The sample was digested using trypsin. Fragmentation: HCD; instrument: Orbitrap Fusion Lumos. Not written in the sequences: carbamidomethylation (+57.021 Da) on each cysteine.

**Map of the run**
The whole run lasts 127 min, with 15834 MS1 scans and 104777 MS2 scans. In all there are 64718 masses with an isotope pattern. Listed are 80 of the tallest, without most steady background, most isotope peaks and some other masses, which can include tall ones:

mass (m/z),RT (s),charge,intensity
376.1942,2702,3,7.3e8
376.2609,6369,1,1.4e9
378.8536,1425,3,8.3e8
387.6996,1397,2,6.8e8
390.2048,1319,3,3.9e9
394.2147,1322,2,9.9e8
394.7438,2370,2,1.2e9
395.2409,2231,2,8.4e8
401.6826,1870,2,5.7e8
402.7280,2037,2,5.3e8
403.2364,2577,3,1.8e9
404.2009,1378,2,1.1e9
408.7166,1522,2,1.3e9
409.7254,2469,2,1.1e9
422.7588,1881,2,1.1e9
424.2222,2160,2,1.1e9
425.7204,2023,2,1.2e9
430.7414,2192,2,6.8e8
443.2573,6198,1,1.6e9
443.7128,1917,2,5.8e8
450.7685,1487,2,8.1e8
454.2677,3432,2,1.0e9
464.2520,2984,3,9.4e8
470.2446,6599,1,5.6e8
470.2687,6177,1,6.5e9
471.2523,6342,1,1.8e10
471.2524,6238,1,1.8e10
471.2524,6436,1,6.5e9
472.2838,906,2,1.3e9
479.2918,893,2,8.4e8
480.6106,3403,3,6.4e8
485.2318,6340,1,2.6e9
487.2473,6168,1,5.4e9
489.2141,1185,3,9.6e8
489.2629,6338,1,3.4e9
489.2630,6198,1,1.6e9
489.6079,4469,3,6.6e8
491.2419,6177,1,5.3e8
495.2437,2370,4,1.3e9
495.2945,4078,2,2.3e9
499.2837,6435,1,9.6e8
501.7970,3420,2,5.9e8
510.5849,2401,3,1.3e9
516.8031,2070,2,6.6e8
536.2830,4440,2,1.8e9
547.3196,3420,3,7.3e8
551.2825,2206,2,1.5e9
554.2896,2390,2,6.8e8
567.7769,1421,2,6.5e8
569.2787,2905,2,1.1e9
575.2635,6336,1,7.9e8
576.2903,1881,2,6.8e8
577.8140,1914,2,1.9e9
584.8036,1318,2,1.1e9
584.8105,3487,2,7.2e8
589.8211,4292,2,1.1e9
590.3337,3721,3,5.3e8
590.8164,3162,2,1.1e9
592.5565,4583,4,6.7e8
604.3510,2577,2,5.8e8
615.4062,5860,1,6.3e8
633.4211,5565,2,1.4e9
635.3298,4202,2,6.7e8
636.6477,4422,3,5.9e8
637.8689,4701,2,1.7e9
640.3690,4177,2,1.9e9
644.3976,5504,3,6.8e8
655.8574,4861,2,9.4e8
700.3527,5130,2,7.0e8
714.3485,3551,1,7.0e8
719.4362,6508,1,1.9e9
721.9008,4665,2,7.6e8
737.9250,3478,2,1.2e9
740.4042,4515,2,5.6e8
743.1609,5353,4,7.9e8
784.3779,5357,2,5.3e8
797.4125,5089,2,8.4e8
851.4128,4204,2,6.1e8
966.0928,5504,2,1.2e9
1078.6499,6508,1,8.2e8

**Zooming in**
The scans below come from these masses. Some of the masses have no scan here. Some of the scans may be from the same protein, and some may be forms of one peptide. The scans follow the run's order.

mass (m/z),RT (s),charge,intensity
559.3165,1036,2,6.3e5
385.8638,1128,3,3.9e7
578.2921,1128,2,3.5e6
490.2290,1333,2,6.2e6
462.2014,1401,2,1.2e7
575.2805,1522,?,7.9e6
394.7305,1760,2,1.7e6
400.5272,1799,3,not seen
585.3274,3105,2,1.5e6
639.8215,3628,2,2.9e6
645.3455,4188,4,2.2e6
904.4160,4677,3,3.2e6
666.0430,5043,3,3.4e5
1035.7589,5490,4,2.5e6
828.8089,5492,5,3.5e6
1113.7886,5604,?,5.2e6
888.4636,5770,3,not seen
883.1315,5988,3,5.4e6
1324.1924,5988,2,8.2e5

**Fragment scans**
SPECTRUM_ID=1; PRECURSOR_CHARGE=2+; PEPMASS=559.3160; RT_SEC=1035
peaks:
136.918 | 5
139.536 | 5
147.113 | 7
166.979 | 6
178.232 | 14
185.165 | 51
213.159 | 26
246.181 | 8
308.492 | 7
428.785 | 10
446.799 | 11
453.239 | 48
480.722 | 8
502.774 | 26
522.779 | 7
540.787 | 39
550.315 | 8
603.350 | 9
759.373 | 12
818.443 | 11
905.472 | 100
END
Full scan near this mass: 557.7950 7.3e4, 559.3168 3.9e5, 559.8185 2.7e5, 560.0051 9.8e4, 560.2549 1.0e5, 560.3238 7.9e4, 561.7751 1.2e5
Best match: LVSSQDKNVK (fairly confident)
Peak assignments: 147.11 [y1]; 246.18 [y2]; 603.35 [y5]; 818.44 [y7]; 905.47 [y8]; 453.24 [y8++]; 502.77 [y9++]; 213.16 [b2]; 185.17 [a2]; 550.32 [prec-H2O++]

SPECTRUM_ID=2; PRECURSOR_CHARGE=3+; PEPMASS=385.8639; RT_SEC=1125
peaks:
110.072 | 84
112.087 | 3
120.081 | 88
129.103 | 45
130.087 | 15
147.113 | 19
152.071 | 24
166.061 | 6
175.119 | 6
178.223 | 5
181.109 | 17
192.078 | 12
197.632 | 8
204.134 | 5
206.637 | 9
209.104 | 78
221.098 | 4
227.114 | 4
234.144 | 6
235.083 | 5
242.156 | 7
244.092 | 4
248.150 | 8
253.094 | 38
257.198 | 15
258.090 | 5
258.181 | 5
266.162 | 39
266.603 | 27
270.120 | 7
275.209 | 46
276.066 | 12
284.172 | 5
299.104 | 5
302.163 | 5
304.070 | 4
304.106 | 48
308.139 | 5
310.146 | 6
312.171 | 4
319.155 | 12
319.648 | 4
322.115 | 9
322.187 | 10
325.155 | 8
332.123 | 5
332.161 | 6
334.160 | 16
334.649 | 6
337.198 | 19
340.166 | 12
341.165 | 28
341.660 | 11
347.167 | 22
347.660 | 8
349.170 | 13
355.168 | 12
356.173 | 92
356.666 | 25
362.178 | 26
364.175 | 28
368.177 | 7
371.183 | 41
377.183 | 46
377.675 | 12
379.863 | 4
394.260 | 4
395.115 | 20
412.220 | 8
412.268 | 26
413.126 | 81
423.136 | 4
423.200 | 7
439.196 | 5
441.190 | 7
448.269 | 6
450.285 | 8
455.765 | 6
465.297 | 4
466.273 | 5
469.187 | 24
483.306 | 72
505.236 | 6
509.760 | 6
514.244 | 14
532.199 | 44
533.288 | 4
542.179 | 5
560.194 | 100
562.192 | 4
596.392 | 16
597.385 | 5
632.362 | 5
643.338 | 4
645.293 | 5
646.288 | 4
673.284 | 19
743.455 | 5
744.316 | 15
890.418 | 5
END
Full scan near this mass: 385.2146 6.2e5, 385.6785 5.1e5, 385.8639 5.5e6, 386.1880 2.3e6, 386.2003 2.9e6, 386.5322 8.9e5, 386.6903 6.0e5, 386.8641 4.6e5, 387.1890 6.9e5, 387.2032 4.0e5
Best match: HDCFLAHKK (confident)
Peak assignments: 147.11 [y1]; 275.21 [y2]; 412.27 [y3]; 206.64 [y3++]; 483.31 [y4]; 242.16 [y4++]; 596.39 [y5]; 743.46 [y6]; 509.76 [y8++]; 253.09 [b2]; 413.13 [b3]; 560.19 [b4]; 673.28 [b5]; 744.32 [b6]; 441.19 [b7++]; 505.24 [b8++]; 129.10 [y1-H2O]; 130.09 [y1-NH3]; 257.20 [y2-H2O]; 258.18 [y2-NH3]; 394.26 [y3-H2O]; 465.30 [y4-H2O]; 466.27 [y4-NH3]; 235.08 [b2-H2O]; 395.12 [b3-H2O]; 542.18 [b4-H2O]; 532.20 [a4]; 379.86 [prec-H2O+++]; 322.19 [internal-LAH]; 337.20 [internal-AHK]; 423.14 [internal-DCF]; 450.29 [internal-LAHK]; 110.07 [Imm-H]; 120.08 [Imm-F]

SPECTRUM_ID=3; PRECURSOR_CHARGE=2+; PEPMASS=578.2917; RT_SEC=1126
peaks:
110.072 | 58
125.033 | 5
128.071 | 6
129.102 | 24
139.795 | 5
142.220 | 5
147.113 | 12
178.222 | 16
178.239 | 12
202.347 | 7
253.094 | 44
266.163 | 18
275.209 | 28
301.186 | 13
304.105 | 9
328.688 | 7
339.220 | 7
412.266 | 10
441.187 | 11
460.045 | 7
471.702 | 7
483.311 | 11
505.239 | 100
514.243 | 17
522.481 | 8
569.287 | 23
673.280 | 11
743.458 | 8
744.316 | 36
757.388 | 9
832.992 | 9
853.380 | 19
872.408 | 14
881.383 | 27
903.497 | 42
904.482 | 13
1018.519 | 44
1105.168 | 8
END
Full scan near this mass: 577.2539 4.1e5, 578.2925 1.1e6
Same neutral mass as scan 2, in a different charge state and at about the same time. The peaks in common include scan 2's b6, b7++, b8++, y1, y2, y3, y4 and y6.
Best match: HDCFLAHKK (confident)
Peak assignments: 147.11 [y1]; 275.21 [y2]; 412.27 [y3]; 483.31 [y4]; 743.46 [y6]; 903.50 [y7]; 1018.52 [y8]; 253.09 [b2]; 673.28 [b5]; 744.32 [b6]; 881.38 [b7]; 441.19 [b7++]; 505.24 [b8++]; 129.10 [y1-H2O]; 853.38 [a7]; 569.29 [prec-H2O++]; 266.16 [internal-HK]; 110.07 [Imm-H]

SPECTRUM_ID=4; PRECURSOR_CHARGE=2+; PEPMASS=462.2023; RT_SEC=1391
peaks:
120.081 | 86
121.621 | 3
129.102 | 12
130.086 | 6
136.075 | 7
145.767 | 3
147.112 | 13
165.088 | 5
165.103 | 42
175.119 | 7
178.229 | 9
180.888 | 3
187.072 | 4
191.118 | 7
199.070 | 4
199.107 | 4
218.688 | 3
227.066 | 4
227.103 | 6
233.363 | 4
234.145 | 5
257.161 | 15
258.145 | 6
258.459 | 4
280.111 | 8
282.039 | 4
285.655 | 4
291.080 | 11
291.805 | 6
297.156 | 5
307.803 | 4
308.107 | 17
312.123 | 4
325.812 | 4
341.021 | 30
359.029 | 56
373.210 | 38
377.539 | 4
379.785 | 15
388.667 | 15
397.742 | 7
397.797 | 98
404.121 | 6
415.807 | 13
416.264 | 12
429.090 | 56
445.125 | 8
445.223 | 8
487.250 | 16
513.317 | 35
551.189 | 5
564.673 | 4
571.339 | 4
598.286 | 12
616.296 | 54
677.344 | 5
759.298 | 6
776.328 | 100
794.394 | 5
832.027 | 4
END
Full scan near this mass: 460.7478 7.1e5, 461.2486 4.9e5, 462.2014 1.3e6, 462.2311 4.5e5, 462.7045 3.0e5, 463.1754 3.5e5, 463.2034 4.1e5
Best match: FCENPEK (confident)
Peak assignments: 147.11 [y1]; 373.21 [y3]; 487.25 [y4]; 616.30 [y5]; 776.33 [y6]; 388.67 [y6++]; 308.11 [b2]; 551.19 [b4]; 129.10 [y1-H2O]; 130.09 [y1-NH3]; 258.15 [y2-H2O]; 598.29 [y5-H2O]; 759.30 [y6-NH3]; 280.11 [a2]; 199.11 [internal-PE-CO]; 227.10 [internal-PE]; 404.12 [internal-CEN]; 120.08 [Imm-F]

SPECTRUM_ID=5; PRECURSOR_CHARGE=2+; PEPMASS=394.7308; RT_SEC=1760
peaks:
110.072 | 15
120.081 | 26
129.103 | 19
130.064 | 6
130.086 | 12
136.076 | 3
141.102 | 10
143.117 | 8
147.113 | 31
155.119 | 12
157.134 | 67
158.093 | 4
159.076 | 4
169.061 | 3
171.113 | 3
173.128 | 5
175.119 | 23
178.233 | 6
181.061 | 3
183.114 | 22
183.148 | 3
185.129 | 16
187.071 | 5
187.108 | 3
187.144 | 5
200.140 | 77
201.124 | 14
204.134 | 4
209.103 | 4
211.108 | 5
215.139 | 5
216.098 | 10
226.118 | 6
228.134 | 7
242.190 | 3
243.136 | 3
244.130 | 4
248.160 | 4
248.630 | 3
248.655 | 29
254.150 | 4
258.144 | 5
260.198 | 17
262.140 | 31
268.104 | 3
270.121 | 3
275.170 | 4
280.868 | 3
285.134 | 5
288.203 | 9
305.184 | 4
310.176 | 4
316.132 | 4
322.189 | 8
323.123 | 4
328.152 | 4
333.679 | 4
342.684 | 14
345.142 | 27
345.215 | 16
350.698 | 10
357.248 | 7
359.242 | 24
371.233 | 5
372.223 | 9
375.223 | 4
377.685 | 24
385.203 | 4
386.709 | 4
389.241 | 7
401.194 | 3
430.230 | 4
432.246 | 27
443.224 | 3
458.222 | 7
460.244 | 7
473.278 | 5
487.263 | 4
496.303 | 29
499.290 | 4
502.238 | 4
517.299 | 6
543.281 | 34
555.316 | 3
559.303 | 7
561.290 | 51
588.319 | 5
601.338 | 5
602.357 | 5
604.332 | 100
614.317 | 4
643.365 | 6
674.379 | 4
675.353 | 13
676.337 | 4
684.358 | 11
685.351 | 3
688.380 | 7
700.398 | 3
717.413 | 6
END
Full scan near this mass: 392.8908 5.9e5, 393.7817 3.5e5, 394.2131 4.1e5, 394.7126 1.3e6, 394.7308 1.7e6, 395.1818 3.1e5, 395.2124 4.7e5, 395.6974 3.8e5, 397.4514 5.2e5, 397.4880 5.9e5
Best match: ALSQEIK (fairly confident)
Peak assignments: 147.11 [y1]; 260.20 [y2]; 389.24 [y3]; 517.30 [y4]; 604.33 [y5]; 717.41 [y6]; 185.13 [b2]; 129.10 [y1-H2O]; 130.09 [y1-NH3]; 371.23 [y3-H2O]; 499.29 [y4-H2O]; 350.70 [y6-NH3++]; 254.15 [b3-H2O]; 157.13 [a2]; 345.14 [internal-SQE]

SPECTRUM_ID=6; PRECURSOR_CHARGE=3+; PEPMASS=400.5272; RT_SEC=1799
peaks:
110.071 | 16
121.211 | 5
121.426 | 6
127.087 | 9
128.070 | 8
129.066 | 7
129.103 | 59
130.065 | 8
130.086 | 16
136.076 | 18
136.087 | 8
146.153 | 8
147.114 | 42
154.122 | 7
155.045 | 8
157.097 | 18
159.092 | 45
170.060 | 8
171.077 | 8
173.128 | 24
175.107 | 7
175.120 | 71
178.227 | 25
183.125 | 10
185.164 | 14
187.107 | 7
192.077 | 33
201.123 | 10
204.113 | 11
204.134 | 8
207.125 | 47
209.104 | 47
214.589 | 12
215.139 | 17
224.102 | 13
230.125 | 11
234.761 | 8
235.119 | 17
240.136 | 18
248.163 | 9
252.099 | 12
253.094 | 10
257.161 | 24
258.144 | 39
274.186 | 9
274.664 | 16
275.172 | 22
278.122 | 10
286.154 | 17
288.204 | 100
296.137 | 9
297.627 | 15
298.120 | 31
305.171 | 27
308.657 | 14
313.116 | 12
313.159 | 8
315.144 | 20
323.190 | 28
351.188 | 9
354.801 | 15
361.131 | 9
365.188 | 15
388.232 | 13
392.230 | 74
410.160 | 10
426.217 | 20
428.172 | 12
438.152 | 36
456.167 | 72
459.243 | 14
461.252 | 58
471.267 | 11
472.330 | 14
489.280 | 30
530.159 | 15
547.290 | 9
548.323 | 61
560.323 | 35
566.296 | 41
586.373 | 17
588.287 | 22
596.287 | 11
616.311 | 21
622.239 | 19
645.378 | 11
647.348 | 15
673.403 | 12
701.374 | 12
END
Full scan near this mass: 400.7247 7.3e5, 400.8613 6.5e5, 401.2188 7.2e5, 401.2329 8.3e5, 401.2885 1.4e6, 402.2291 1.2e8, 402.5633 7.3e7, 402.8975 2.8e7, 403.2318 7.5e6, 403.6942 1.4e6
Best match: AHSCPSVWQK (confident)
Peak assignments: 147.11 [y1]; 275.17 [y2]; 461.25 [y3]; 560.32 [y4]; 647.35 [y5]; 209.10 [b2]; 296.14 [b3]; 456.17 [b4]; 129.10 [y1-H2O]; 130.09 [y1-NH3]; 257.16 [y2-H2O]; 258.14 [y2-NH3]; 278.12 [b3-H2O]; 438.15 [b4-H2O]; 622.24 [b6-H2O]; 428.17 [a4]; 110.07 [Imm-H]; 159.09 [Imm-W]

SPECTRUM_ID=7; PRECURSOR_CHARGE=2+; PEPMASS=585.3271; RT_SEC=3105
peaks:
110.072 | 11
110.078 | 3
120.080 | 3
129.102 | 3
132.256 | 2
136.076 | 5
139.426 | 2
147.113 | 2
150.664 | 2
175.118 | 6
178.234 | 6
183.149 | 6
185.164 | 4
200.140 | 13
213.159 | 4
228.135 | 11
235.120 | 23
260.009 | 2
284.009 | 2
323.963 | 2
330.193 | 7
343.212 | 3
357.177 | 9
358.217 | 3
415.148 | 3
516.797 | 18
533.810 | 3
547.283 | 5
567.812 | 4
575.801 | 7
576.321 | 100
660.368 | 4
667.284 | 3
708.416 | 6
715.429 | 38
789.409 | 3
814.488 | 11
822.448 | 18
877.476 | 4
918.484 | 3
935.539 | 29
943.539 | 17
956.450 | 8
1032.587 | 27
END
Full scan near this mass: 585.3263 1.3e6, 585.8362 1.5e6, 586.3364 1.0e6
Best match: HPLNGLSLYR (confident)
Peak assignments: 175.12 [y1]; 708.42 [y6]; 822.45 [y7]; 935.54 [y8]; 1032.59 [y9]; 516.80 [y9++]; 235.12 [b2]; 330.19 [b3-H2O]; 576.32 [prec-H2O++]; 110.07 [Imm-H]; 136.08 [Imm-Y]
Another precursor seems to contribute: NIEVPFKPAR, 2+, precursor 585.84. Ions: 228.14 [b2]; 343.21 [y3]; 357.18 [b3]; 715.43 [y6]; 943.54 [y8]

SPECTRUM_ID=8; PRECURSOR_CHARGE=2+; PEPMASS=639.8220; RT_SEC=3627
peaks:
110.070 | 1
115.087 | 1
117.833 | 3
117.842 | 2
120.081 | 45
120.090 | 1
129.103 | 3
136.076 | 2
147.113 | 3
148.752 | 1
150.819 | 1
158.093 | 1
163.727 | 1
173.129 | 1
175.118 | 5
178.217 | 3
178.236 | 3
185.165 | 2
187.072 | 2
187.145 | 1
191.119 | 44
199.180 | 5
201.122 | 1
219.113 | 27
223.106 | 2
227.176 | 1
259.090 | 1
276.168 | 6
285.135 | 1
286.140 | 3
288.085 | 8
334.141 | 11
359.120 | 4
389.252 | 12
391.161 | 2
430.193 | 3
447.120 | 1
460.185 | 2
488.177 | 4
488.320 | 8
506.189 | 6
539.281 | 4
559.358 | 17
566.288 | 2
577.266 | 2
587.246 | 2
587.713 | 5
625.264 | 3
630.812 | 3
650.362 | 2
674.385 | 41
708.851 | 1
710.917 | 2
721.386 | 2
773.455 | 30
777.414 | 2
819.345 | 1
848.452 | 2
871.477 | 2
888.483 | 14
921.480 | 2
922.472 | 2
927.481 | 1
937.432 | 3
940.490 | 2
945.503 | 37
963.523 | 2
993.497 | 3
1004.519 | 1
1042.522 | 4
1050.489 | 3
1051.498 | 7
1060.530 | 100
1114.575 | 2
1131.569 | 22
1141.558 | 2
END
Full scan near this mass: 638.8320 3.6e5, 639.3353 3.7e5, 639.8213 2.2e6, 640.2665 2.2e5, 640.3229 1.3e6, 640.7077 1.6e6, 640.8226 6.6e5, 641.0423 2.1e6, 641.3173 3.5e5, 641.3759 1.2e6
Best match: FADGDVDAVLTR (confident)
Peak assignments: 175.12 [y1]; 276.17 [y2]; 389.25 [y3]; 488.32 [y4]; 559.36 [y5]; 674.39 [y6]; 773.46 [y7]; 888.48 [y8]; 945.50 [y9]; 1060.53 [y10]; 1131.57 [y11]; 566.29 [y11++]; 219.11 [b2]; 334.14 [b3]; 391.16 [b4]; 506.19 [b5]; 158.09 [y1-NH3]; 1042.52 [y10-H2O]; 488.18 [b5-H2O]; 587.25 [b6-H2O]; 191.12 [a2]; 630.81 [prec-H2O++]; 187.07 [internal-AD]; 286.14 [internal-VDA]; 288.09 [internal-DGD]; 359.12 [internal-ADGD]; 120.08 [Imm-F]

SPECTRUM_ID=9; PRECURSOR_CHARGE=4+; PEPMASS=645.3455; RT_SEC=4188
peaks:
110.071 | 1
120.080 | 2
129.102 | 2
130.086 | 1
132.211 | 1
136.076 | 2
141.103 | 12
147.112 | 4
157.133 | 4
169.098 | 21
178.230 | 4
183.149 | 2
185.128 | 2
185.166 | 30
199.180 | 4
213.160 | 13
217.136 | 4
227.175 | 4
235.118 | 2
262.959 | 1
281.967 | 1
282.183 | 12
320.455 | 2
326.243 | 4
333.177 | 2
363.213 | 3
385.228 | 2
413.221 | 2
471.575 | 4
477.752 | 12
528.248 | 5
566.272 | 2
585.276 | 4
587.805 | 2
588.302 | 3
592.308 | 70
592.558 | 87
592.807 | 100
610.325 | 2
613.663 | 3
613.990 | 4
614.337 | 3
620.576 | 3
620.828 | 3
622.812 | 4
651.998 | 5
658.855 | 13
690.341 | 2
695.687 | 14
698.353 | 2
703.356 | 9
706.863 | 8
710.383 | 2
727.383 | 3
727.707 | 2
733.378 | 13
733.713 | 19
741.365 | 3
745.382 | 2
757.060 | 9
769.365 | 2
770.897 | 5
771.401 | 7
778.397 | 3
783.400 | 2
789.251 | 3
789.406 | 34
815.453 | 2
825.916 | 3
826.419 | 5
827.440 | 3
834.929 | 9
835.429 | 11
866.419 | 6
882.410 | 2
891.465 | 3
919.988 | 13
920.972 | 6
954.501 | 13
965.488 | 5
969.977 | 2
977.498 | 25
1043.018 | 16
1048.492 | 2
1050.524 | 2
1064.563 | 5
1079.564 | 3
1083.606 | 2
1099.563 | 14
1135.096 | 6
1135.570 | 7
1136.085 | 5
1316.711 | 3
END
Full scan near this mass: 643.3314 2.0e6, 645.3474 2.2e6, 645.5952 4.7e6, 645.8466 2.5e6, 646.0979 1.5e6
Best match: VLPALMDGIQSHPHKPFYTIGEK (confident)
Peak assignments: 147.11 [y1]; 333.18 [y3]; 710.38 [y6]; 954.50 [y8]; 477.75 [y8++]; 610.33 [y10++]; 1316.71 [y11]; 658.86 [y11++]; 727.38 [y12++]; 770.90 [y13++]; 834.93 [y14++]; 891.47 [y15++]; 919.99 [y16++]; 613.66 [y16+++]; 977.50 [y17++]; 652.00 [y17+++]; 1043.02 [y18++]; 695.69 [y18+++]; 1099.56 [y19++]; 733.38 [y19+++]; 1135.10 [y20++]; 757.06 [y20+++]; 789.41 [y21+++]; 592.31 [y21++++]; 620.58 [y22++++]; 213.16 [b2]; 129.10 [y1-H2O]; 130.09 [y1-NH3]; 1064.56 [y9-H2O]; 825.92 [y14-H2O++]; 826.42 [y14-NH3++]; 185.17 [a2]; 282.18 [internal-LPA]; 363.21 [internal-PHK]; 413.22 [internal-PALM]; 528.25 [internal-PALMD]; 585.28 [internal-PALMDG]; 110.07 [Imm-H]; 120.08 [Imm-F]; 136.08 [Imm-Y]; 592.56 [y21++++ isotope]; 592.81 [y21++++ 2nd isotope]; 620.83 [y22++++ isotope]; 733.71 [y19+++ isotope]; 771.40 [y13++ isotope]; 835.43 [y14++ isotope]

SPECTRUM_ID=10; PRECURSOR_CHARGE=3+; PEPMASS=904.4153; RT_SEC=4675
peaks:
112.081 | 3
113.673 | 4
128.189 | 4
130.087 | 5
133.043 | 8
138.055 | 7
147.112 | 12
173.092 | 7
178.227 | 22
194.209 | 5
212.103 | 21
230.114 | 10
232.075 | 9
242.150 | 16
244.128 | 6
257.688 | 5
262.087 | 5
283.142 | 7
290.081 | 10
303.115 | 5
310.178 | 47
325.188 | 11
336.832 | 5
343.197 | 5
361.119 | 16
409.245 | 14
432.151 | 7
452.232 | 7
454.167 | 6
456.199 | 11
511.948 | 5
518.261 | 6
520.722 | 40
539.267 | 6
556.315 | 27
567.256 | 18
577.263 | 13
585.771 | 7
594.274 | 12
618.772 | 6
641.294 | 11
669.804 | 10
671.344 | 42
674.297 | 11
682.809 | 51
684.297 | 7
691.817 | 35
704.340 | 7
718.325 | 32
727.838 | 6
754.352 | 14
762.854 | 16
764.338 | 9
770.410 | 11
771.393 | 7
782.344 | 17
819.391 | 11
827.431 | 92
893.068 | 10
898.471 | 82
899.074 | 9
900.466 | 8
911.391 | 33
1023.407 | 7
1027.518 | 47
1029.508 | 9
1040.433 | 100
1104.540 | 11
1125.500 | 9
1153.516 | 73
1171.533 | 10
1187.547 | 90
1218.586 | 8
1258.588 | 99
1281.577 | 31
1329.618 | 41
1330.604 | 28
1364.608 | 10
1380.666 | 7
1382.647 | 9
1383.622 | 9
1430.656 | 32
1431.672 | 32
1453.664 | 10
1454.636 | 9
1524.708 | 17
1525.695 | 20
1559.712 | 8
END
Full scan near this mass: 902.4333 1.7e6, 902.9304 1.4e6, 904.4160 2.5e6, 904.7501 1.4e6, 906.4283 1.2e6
Best match: DSNHLSQEELQTAACEAGVDFVYK (confident)
Peak assignments: 147.11 [y1]; 310.18 [y2]; 409.25 [y3]; 556.32 [y4]; 671.34 [y5]; 770.41 [y6]; 827.43 [y7]; 898.47 [y8]; 1027.52 [y9]; 1187.55 [y10]; 594.27 [y10++]; 1258.59 [y11]; 1329.62 [y12]; 1430.66 [y13]; 454.17 [b4]; 567.26 [b5]; 782.34 [b7]; 911.39 [b8]; 456.20 [b8++]; 1040.43 [b9]; 520.72 [b9++]; 1153.52 [b10]; 577.26 [b10++]; 1281.58 [b11]; 641.29 [b11++]; 691.82 [b12++]; 1453.66 [b13]; 1524.71 [b14]; 762.85 [b14++]; 130.09 [y1-NH3]; 585.77 [y10-NH3++]; 764.34 [b7-H2O]; 1023.41 [b9-NH3]; 1364.61 [b12-H2O]; 682.81 [b12-H2O++]; 718.33 [b13-H2O++]; 754.35 [a7]; 173.09 [internal-TA]; 212.10 [internal-QT-H2O]; 230.11 [internal-QT]; 232.08 [internal-AC]; 242.15 [internal-LQ]; 244.13 [internal-TAA]; 262.09 [internal-CE-CO]; 290.08 [internal-CE]; 303.12 [internal-AAC]; 325.19 [internal-LQT-H2O]; 343.20 [internal-LQT]; 361.12 [internal-ACE]; 133.04 [Imm-C(cam)]

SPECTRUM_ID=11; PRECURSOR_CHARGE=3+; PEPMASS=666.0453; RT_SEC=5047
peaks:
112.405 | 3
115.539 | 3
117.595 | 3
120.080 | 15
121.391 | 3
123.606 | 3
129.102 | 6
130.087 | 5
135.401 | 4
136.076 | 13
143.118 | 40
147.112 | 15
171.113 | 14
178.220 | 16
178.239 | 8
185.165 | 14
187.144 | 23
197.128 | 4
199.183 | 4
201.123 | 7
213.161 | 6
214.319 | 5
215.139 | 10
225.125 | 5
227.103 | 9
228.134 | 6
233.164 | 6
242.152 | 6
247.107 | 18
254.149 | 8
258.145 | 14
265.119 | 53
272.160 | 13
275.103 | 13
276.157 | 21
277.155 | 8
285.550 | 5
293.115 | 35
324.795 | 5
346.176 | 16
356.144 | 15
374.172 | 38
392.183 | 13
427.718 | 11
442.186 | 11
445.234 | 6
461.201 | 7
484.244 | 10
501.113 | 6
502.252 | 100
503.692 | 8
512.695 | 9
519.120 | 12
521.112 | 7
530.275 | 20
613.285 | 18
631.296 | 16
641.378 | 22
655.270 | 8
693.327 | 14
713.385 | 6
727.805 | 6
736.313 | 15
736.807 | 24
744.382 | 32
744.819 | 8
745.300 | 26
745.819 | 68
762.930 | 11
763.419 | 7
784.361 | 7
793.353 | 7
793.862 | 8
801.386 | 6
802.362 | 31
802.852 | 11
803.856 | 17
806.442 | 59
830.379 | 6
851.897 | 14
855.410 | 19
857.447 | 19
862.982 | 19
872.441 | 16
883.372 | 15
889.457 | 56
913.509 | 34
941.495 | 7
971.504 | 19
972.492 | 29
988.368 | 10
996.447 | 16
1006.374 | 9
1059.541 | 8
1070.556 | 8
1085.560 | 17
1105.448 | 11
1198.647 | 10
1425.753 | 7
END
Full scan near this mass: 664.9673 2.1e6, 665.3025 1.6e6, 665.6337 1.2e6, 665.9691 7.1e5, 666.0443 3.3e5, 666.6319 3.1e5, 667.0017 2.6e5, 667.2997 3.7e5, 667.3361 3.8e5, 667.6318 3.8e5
Best match: GITISVNLLLDSEPSGRPK (confident)
Peak assignments: 147.11 [y1]; 641.38 [y6]; 857.45 [y8]; 972.49 [y9]; 1085.56 [y10]; 1198.65 [y11]; 1425.75 [y13]; 713.39 [y13++]; 762.93 [y14++]; 806.44 [y15++]; 862.98 [y16++]; 913.51 [y17++]; 171.11 [b2]; 272.16 [b3]; 129.10 [y1-H2O]; 130.09 [y1-NH3]; 254.15 [b3-H2O]; 143.12 [a2]

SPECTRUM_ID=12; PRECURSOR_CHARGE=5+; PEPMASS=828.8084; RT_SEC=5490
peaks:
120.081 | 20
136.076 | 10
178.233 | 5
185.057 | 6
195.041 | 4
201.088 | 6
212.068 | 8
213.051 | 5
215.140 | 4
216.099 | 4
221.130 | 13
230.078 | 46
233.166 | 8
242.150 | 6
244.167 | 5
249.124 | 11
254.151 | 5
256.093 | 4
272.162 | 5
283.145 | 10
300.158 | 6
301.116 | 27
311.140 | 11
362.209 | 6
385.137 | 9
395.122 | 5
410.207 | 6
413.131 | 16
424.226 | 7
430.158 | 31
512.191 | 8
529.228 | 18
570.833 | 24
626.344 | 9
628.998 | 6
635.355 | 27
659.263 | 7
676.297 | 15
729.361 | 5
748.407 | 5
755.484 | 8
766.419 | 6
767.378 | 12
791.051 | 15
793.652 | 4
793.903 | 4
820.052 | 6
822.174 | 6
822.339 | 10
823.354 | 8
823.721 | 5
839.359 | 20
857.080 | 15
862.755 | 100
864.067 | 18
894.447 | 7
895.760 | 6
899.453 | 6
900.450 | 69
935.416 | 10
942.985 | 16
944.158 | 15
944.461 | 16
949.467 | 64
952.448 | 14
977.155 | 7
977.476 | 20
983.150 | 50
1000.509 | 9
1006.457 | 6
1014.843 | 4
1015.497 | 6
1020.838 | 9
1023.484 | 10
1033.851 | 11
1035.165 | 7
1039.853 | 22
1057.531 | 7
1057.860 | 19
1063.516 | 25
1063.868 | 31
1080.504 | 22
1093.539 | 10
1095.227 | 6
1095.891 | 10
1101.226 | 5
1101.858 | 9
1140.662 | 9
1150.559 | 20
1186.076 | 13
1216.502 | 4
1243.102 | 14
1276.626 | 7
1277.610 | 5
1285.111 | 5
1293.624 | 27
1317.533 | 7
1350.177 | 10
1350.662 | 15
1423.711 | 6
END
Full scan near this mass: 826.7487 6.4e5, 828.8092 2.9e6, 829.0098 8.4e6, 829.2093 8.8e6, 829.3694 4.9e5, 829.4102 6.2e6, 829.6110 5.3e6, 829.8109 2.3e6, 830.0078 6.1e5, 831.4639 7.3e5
Best match: DNAEVFYLAGLTFLTNANADDTRENDEPCKEILRPK (confident)
Peak assignments: 244.17 [y2]; 755.48 [y6]; 1140.66 [y9]; 570.83 [y9++]; 635.36 [y10++]; 942.99 [y15++]; 629.00 [y15+++]; 1000.51 [y16++]; 1093.54 [y18++]; 729.36 [y18+++]; 1150.56 [y19++]; 767.38 [y19+++]; 1186.08 [y20++]; 791.05 [y20+++]; 1243.10 [y21++]; 1293.62 [y22++]; 862.76 [y22+++]; 1350.18 [y23++]; 900.45 [y23+++]; 1423.71 [y24++]; 949.47 [y24+++]; 983.15 [y25+++]; 1020.84 [y26+++]; 1039.85 [y27+++]; 1101.23 [y29+++]; 230.08 [b2]; 301.12 [b3]; 430.16 [b4]; 529.23 [b5]; 676.30 [b6]; 839.36 [b7]; 952.45 [b8]; 1023.48 [b9]; 1080.50 [b10]; 626.34 [y10-H2O++]; 1285.11 [y22-NH3++]; 212.07 [b2-H2O]; 213.05 [b2-NH3]; 413.13 [b4-NH3]; 659.26 [b6-NH3]; 822.34 [b7-NH3]; 935.42 [b8-NH3]; 1006.46 [b9-NH3]; 1276.63 [b12-H2O]; 1277.61 [b12-NH3]; 201.09 [internal-AE]; 215.14 [internal-LT]; 216.10 [internal-TN]; 221.13 [internal-TF-CO]; 242.15 [internal-LAG]; 249.12 [internal-TF]; 254.15 [internal-GLT-H2O]; 272.16 [internal-GLT]; 283.15 [internal-FY-CO]; 300.16 [internal-AEV]; 311.14 [internal-FY]; 362.21 [internal-LTF]; 410.21 [internal-VFY]; 424.23 [internal-FYL]; 120.08 [Imm-F]; 136.08 [Imm-Y]

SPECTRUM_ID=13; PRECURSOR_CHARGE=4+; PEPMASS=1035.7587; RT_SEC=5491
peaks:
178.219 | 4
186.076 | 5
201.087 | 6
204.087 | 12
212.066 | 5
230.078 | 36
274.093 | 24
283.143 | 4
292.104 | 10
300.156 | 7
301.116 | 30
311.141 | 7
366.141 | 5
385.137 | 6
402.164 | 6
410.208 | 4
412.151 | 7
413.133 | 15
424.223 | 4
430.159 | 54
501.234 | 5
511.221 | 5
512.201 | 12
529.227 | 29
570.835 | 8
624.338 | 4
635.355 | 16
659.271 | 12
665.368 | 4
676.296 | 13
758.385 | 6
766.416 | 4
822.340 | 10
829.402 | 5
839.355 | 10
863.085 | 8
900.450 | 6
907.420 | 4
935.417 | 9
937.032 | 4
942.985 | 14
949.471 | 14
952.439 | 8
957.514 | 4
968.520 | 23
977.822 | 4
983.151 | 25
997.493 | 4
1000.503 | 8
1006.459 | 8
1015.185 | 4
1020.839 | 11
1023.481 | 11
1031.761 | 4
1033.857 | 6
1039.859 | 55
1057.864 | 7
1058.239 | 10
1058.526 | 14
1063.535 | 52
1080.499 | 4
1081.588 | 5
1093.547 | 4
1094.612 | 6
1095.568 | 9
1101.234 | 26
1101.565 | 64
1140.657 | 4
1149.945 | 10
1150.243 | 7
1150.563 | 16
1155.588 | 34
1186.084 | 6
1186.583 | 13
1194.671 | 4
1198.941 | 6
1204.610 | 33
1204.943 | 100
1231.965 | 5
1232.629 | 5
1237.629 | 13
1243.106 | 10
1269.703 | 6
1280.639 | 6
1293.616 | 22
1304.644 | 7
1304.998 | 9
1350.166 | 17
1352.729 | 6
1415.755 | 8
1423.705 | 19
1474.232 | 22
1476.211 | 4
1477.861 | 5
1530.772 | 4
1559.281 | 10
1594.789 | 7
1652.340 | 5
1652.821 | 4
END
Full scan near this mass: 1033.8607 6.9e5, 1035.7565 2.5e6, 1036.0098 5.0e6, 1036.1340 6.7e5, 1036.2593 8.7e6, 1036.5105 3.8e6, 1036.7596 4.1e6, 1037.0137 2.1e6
Same neutral mass as scan 12, at another charge and at about the same time. Recurring here: that scan's y23++, y23+++, y24++, y24+++, y25+++, y26+++, y27+++ and y29+++.
Best match: DNAEVFYLAGLTFLTNANADDTRENDEPCKEILRPK (confident)
Peak assignments: 1140.66 [y9]; 570.84 [y9++]; 1269.70 [y10]; 635.36 [y10++]; 942.99 [y15++]; 1000.50 [y16++]; 1093.55 [y18++]; 1150.56 [y19++]; 1186.08 [y20++]; 1243.11 [y21++]; 1293.62 [y22++]; 1350.17 [y23++]; 900.45 [y23+++]; 1423.71 [y24++]; 949.47 [y24+++]; 1474.23 [y25++]; 983.15 [y25+++]; 1530.77 [y26++]; 1020.84 [y26+++]; 1559.28 [y27++]; 1039.86 [y27+++]; 1594.79 [y28++]; 1063.54 [y28+++]; 1101.23 [y29+++]; 1155.59 [y30+++]; 1204.61 [y31+++]; 1237.63 [y32+++]; 1280.64 [y33+++]; 230.08 [b2]; 301.12 [b3]; 430.16 [b4]; 529.23 [b5]; 676.30 [b6]; 839.36 [b7]; 952.44 [b8]; 1023.48 [b9]; 1080.50 [b10]; 212.07 [b2-H2O]; 412.15 [b4-H2O]; 413.13 [b4-NH3]; 511.22 [b5-H2O]; 512.20 [b5-NH3]; 659.27 [b6-NH3]; 822.34 [b7-NH3]; 935.42 [b8-NH3]; 1006.46 [b9-NH3]; 402.16 [a4]; 501.23 [a5]; 201.09 [internal-AE]; 283.14 [internal-FY-CO]; 300.16 [internal-AEV]; 311.14 [internal-FY]; 410.21 [internal-VFY]; 424.22 [internal-FYL]; 1101.57 [y29+++ isotope]; 1186.58 [y20++ isotope]; 1204.94 [y31+++ isotope]

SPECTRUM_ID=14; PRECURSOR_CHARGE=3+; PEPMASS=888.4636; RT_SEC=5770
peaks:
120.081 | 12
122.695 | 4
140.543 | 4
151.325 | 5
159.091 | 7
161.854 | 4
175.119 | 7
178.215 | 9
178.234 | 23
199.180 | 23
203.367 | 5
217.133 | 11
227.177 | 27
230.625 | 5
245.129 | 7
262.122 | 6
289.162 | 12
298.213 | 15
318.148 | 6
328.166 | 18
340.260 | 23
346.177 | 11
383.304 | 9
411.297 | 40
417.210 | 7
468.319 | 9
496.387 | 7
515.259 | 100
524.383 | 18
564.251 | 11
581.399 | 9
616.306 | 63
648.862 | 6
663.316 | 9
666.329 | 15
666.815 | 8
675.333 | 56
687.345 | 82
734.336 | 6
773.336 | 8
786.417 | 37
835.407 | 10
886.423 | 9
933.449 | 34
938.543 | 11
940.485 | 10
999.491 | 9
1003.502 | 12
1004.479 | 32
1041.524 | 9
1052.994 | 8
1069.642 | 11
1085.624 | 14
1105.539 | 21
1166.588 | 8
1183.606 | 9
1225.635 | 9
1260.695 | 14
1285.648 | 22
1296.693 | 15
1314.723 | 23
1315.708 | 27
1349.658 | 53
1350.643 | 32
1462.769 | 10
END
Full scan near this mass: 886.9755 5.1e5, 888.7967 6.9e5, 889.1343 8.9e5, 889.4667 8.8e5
Best match: ILLAIGGWNFGTAPFTAM[+15.9949]VATPENR (confident)
Peak assignments: 175.12 [y1]; 289.16 [y2]; 515.26 [y4]; 616.31 [y5]; 687.35 [y6]; 786.42 [y7]; 933.45 [y8]; 1004.48 [y9]; 1105.54 [y10]; 1349.66 [y12]; 675.33 [y12++]; 227.18 [b2]; 340.26 [b3]; 411.30 [b4]; 524.38 [b5]; 581.40 [b6]; 938.54 [b9]; 1085.62 [b10]; 1314.72 [b13]; 940.49 [y9-CH4SO]; 666.33 [y12-H2O++]; 666.82 [y12-NH3++]; 199.18 [a2]; 383.30 [a4]; 496.39 [a5]; 217.13 [internal-PF-CO]; 245.13 [internal-PF]; 298.21 [internal-LLA]; 318.15 [internal-AM[+15.9949]V]; 328.17 [internal-PFT-H2O]; 346.18 [internal-PFT]; 564.25 [internal-PFTAM[+15.9949]]; 663.32 [internal-PFTAM[+15.9949]V]; 120.08 [Imm-F]; 159.09 [Imm-W]

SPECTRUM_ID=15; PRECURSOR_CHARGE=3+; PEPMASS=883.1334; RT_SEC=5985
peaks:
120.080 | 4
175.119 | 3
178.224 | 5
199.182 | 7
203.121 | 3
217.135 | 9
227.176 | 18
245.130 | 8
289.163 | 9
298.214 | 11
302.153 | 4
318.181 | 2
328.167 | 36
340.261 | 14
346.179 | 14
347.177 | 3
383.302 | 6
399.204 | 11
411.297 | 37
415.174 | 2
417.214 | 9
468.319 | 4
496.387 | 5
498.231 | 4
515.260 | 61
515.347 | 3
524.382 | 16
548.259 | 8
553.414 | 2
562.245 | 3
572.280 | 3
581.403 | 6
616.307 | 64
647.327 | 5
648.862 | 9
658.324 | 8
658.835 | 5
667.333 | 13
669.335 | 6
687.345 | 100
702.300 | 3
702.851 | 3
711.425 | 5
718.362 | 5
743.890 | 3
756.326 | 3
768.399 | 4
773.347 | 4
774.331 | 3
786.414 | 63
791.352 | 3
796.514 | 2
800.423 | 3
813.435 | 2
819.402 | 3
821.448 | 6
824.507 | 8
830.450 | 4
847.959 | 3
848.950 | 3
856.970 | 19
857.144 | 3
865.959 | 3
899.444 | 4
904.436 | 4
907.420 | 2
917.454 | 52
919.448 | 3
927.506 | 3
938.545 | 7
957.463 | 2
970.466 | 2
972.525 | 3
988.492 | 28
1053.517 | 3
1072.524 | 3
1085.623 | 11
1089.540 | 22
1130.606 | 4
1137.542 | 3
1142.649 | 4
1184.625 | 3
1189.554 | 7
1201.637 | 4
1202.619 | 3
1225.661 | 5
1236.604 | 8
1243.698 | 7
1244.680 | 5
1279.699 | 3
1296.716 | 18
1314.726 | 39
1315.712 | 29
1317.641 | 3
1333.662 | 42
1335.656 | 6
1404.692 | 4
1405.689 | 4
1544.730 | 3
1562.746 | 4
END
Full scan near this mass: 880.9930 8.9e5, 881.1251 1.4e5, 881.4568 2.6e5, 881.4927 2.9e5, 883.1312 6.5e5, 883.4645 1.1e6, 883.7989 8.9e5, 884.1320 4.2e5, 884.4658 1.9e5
Relative to scan 14, the neutral mass is about 15.99 Da lighter. Shared peaks include scan 14's b10, b13, y1, y2, y4, y5, y6 and y7. Shifted by that mass, divided by the ion's charge: scan 14's y8 to 917.45, y9 to 988.49, y10 to 1089.54, y12 to 1333.66, y12++ to 667.33.
Best match: ILLAIGGWNFGTAPFTAMVATPENR (confident)
Peak assignments: 175.12 [y1]; 289.16 [y2]; 515.26 [y4]; 616.31 [y5]; 687.35 [y6]; 786.41 [y7]; 917.45 [y8]; 988.49 [y9]; 1089.54 [y10]; 1236.60 [y11]; 1333.66 [y12]; 667.33 [y12++]; 1404.69 [y13]; 702.85 [y13++]; 227.18 [b2]; 340.26 [b3]; 411.30 [b4]; 524.38 [b5]; 581.40 [b6]; 824.51 [b8]; 938.55 [b9]; 1085.62 [b10]; 1142.65 [b11]; 1243.70 [b12]; 1314.73 [b13]; 498.23 [y4-NH3]; 669.34 [y6-H2O]; 768.40 [y7-H2O]; 899.44 [y8-H2O]; 658.32 [y12-H2O++]; 1296.72 [b13-H2O]; 199.18 [a2]; 383.30 [a4]; 496.39 [a5]; 553.41 [a6]; 796.51 [a8]; 217.14 [internal-PF-CO]; 245.13 [internal-PF]; 298.21 [internal-LLA]; 302.15 [internal-AMV]; 328.17 [internal-PFT-H2O]; 346.18 [internal-PFT]; 415.17 [internal-GGWN]; 417.21 [internal-TAPF]; 548.26 [internal-PFTAM]; 647.33 [internal-PFTAMV]; 120.08 [Imm-F]; 1405.69 [y13 isotope]

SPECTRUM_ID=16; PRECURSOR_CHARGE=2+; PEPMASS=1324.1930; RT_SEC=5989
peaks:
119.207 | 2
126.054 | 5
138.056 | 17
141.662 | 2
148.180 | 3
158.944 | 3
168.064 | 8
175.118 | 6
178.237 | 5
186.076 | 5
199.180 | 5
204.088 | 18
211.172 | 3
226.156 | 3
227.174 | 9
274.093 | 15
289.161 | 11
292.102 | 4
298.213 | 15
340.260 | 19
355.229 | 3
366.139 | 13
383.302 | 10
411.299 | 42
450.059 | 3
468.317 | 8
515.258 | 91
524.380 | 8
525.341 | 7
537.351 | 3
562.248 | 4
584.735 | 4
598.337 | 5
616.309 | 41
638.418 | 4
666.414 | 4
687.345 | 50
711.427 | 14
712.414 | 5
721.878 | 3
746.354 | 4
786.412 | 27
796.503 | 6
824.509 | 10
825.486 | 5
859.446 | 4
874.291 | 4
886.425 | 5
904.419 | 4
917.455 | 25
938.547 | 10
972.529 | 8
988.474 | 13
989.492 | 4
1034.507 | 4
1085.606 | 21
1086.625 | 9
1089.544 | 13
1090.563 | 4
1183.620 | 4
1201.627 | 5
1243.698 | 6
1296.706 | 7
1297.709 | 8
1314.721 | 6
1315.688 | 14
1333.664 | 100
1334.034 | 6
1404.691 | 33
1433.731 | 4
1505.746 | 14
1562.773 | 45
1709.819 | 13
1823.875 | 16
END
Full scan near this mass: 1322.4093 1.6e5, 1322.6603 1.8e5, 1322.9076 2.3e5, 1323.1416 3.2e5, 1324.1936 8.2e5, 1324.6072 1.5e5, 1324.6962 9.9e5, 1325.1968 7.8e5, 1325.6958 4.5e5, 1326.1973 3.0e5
The same neutral mass as scan 15, in a different charge state and at about the same time. Recurring here: that scan's y5, y6, y7, y8, y9, y10, y12 and y13.
Best match: ILLAIGGWNFGTAPFTAMVATPENR (confident)
Peak assignments: 175.12 [y1]; 289.16 [y2]; 515.26 [y4]; 616.31 [y5]; 687.35 [y6]; 786.41 [y7]; 917.46 [y8]; 988.47 [y9]; 1089.54 [y10]; 1333.66 [y12]; 1404.69 [y13]; 1505.75 [y14]; 1562.77 [y15]; 1709.82 [y16]; 1823.88 [y17]; 227.17 [b2]; 340.26 [b3]; 411.30 [b4]; 524.38 [b5]; 638.42 [b7]; 824.51 [b8]; 938.55 [b9]; 1085.61 [b10]; 1243.70 [b12]; 1314.72 [b13]; 1296.71 [b13-H2O]; 1297.71 [b13-NH3]; 199.18 [a2]; 383.30 [a4]; 1315.69 [prec-NH3++]; 298.21 [internal-LLA]

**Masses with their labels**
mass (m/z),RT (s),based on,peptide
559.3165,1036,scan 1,LVSSQDKNVK
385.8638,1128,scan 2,HDCFLAHKK
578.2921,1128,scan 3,HDCFLAHKK
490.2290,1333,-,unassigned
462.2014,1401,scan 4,FCENPEK
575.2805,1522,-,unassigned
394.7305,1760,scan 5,ALSQEIK
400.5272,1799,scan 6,AHSCPSVWQK
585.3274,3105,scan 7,HPLNGLSLYR
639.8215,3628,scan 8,FADGDVDAVLTR
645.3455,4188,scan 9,VLPALMDGIQSHPHKPFYTIGEK
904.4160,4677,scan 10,DSNHLSQEELQTAACEAGVDFVYK
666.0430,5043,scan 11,GITISVNLLLDSEPSGRPK
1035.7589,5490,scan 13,DNAEVFYLAGLTFLTNANADDTRENDEPCKEILRPK
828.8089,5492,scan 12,DNAEVFYLAGLTFLTNANADDTRENDEPCKEILRPK
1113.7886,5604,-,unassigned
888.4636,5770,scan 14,ILLAIGGWNFGTAPFTAM[+15.9949]VATPENR
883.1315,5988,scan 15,ILLAIGGWNFGTAPFTAMVATPENR
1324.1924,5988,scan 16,ILLAIGGWNFGTAPFTAMVATPENR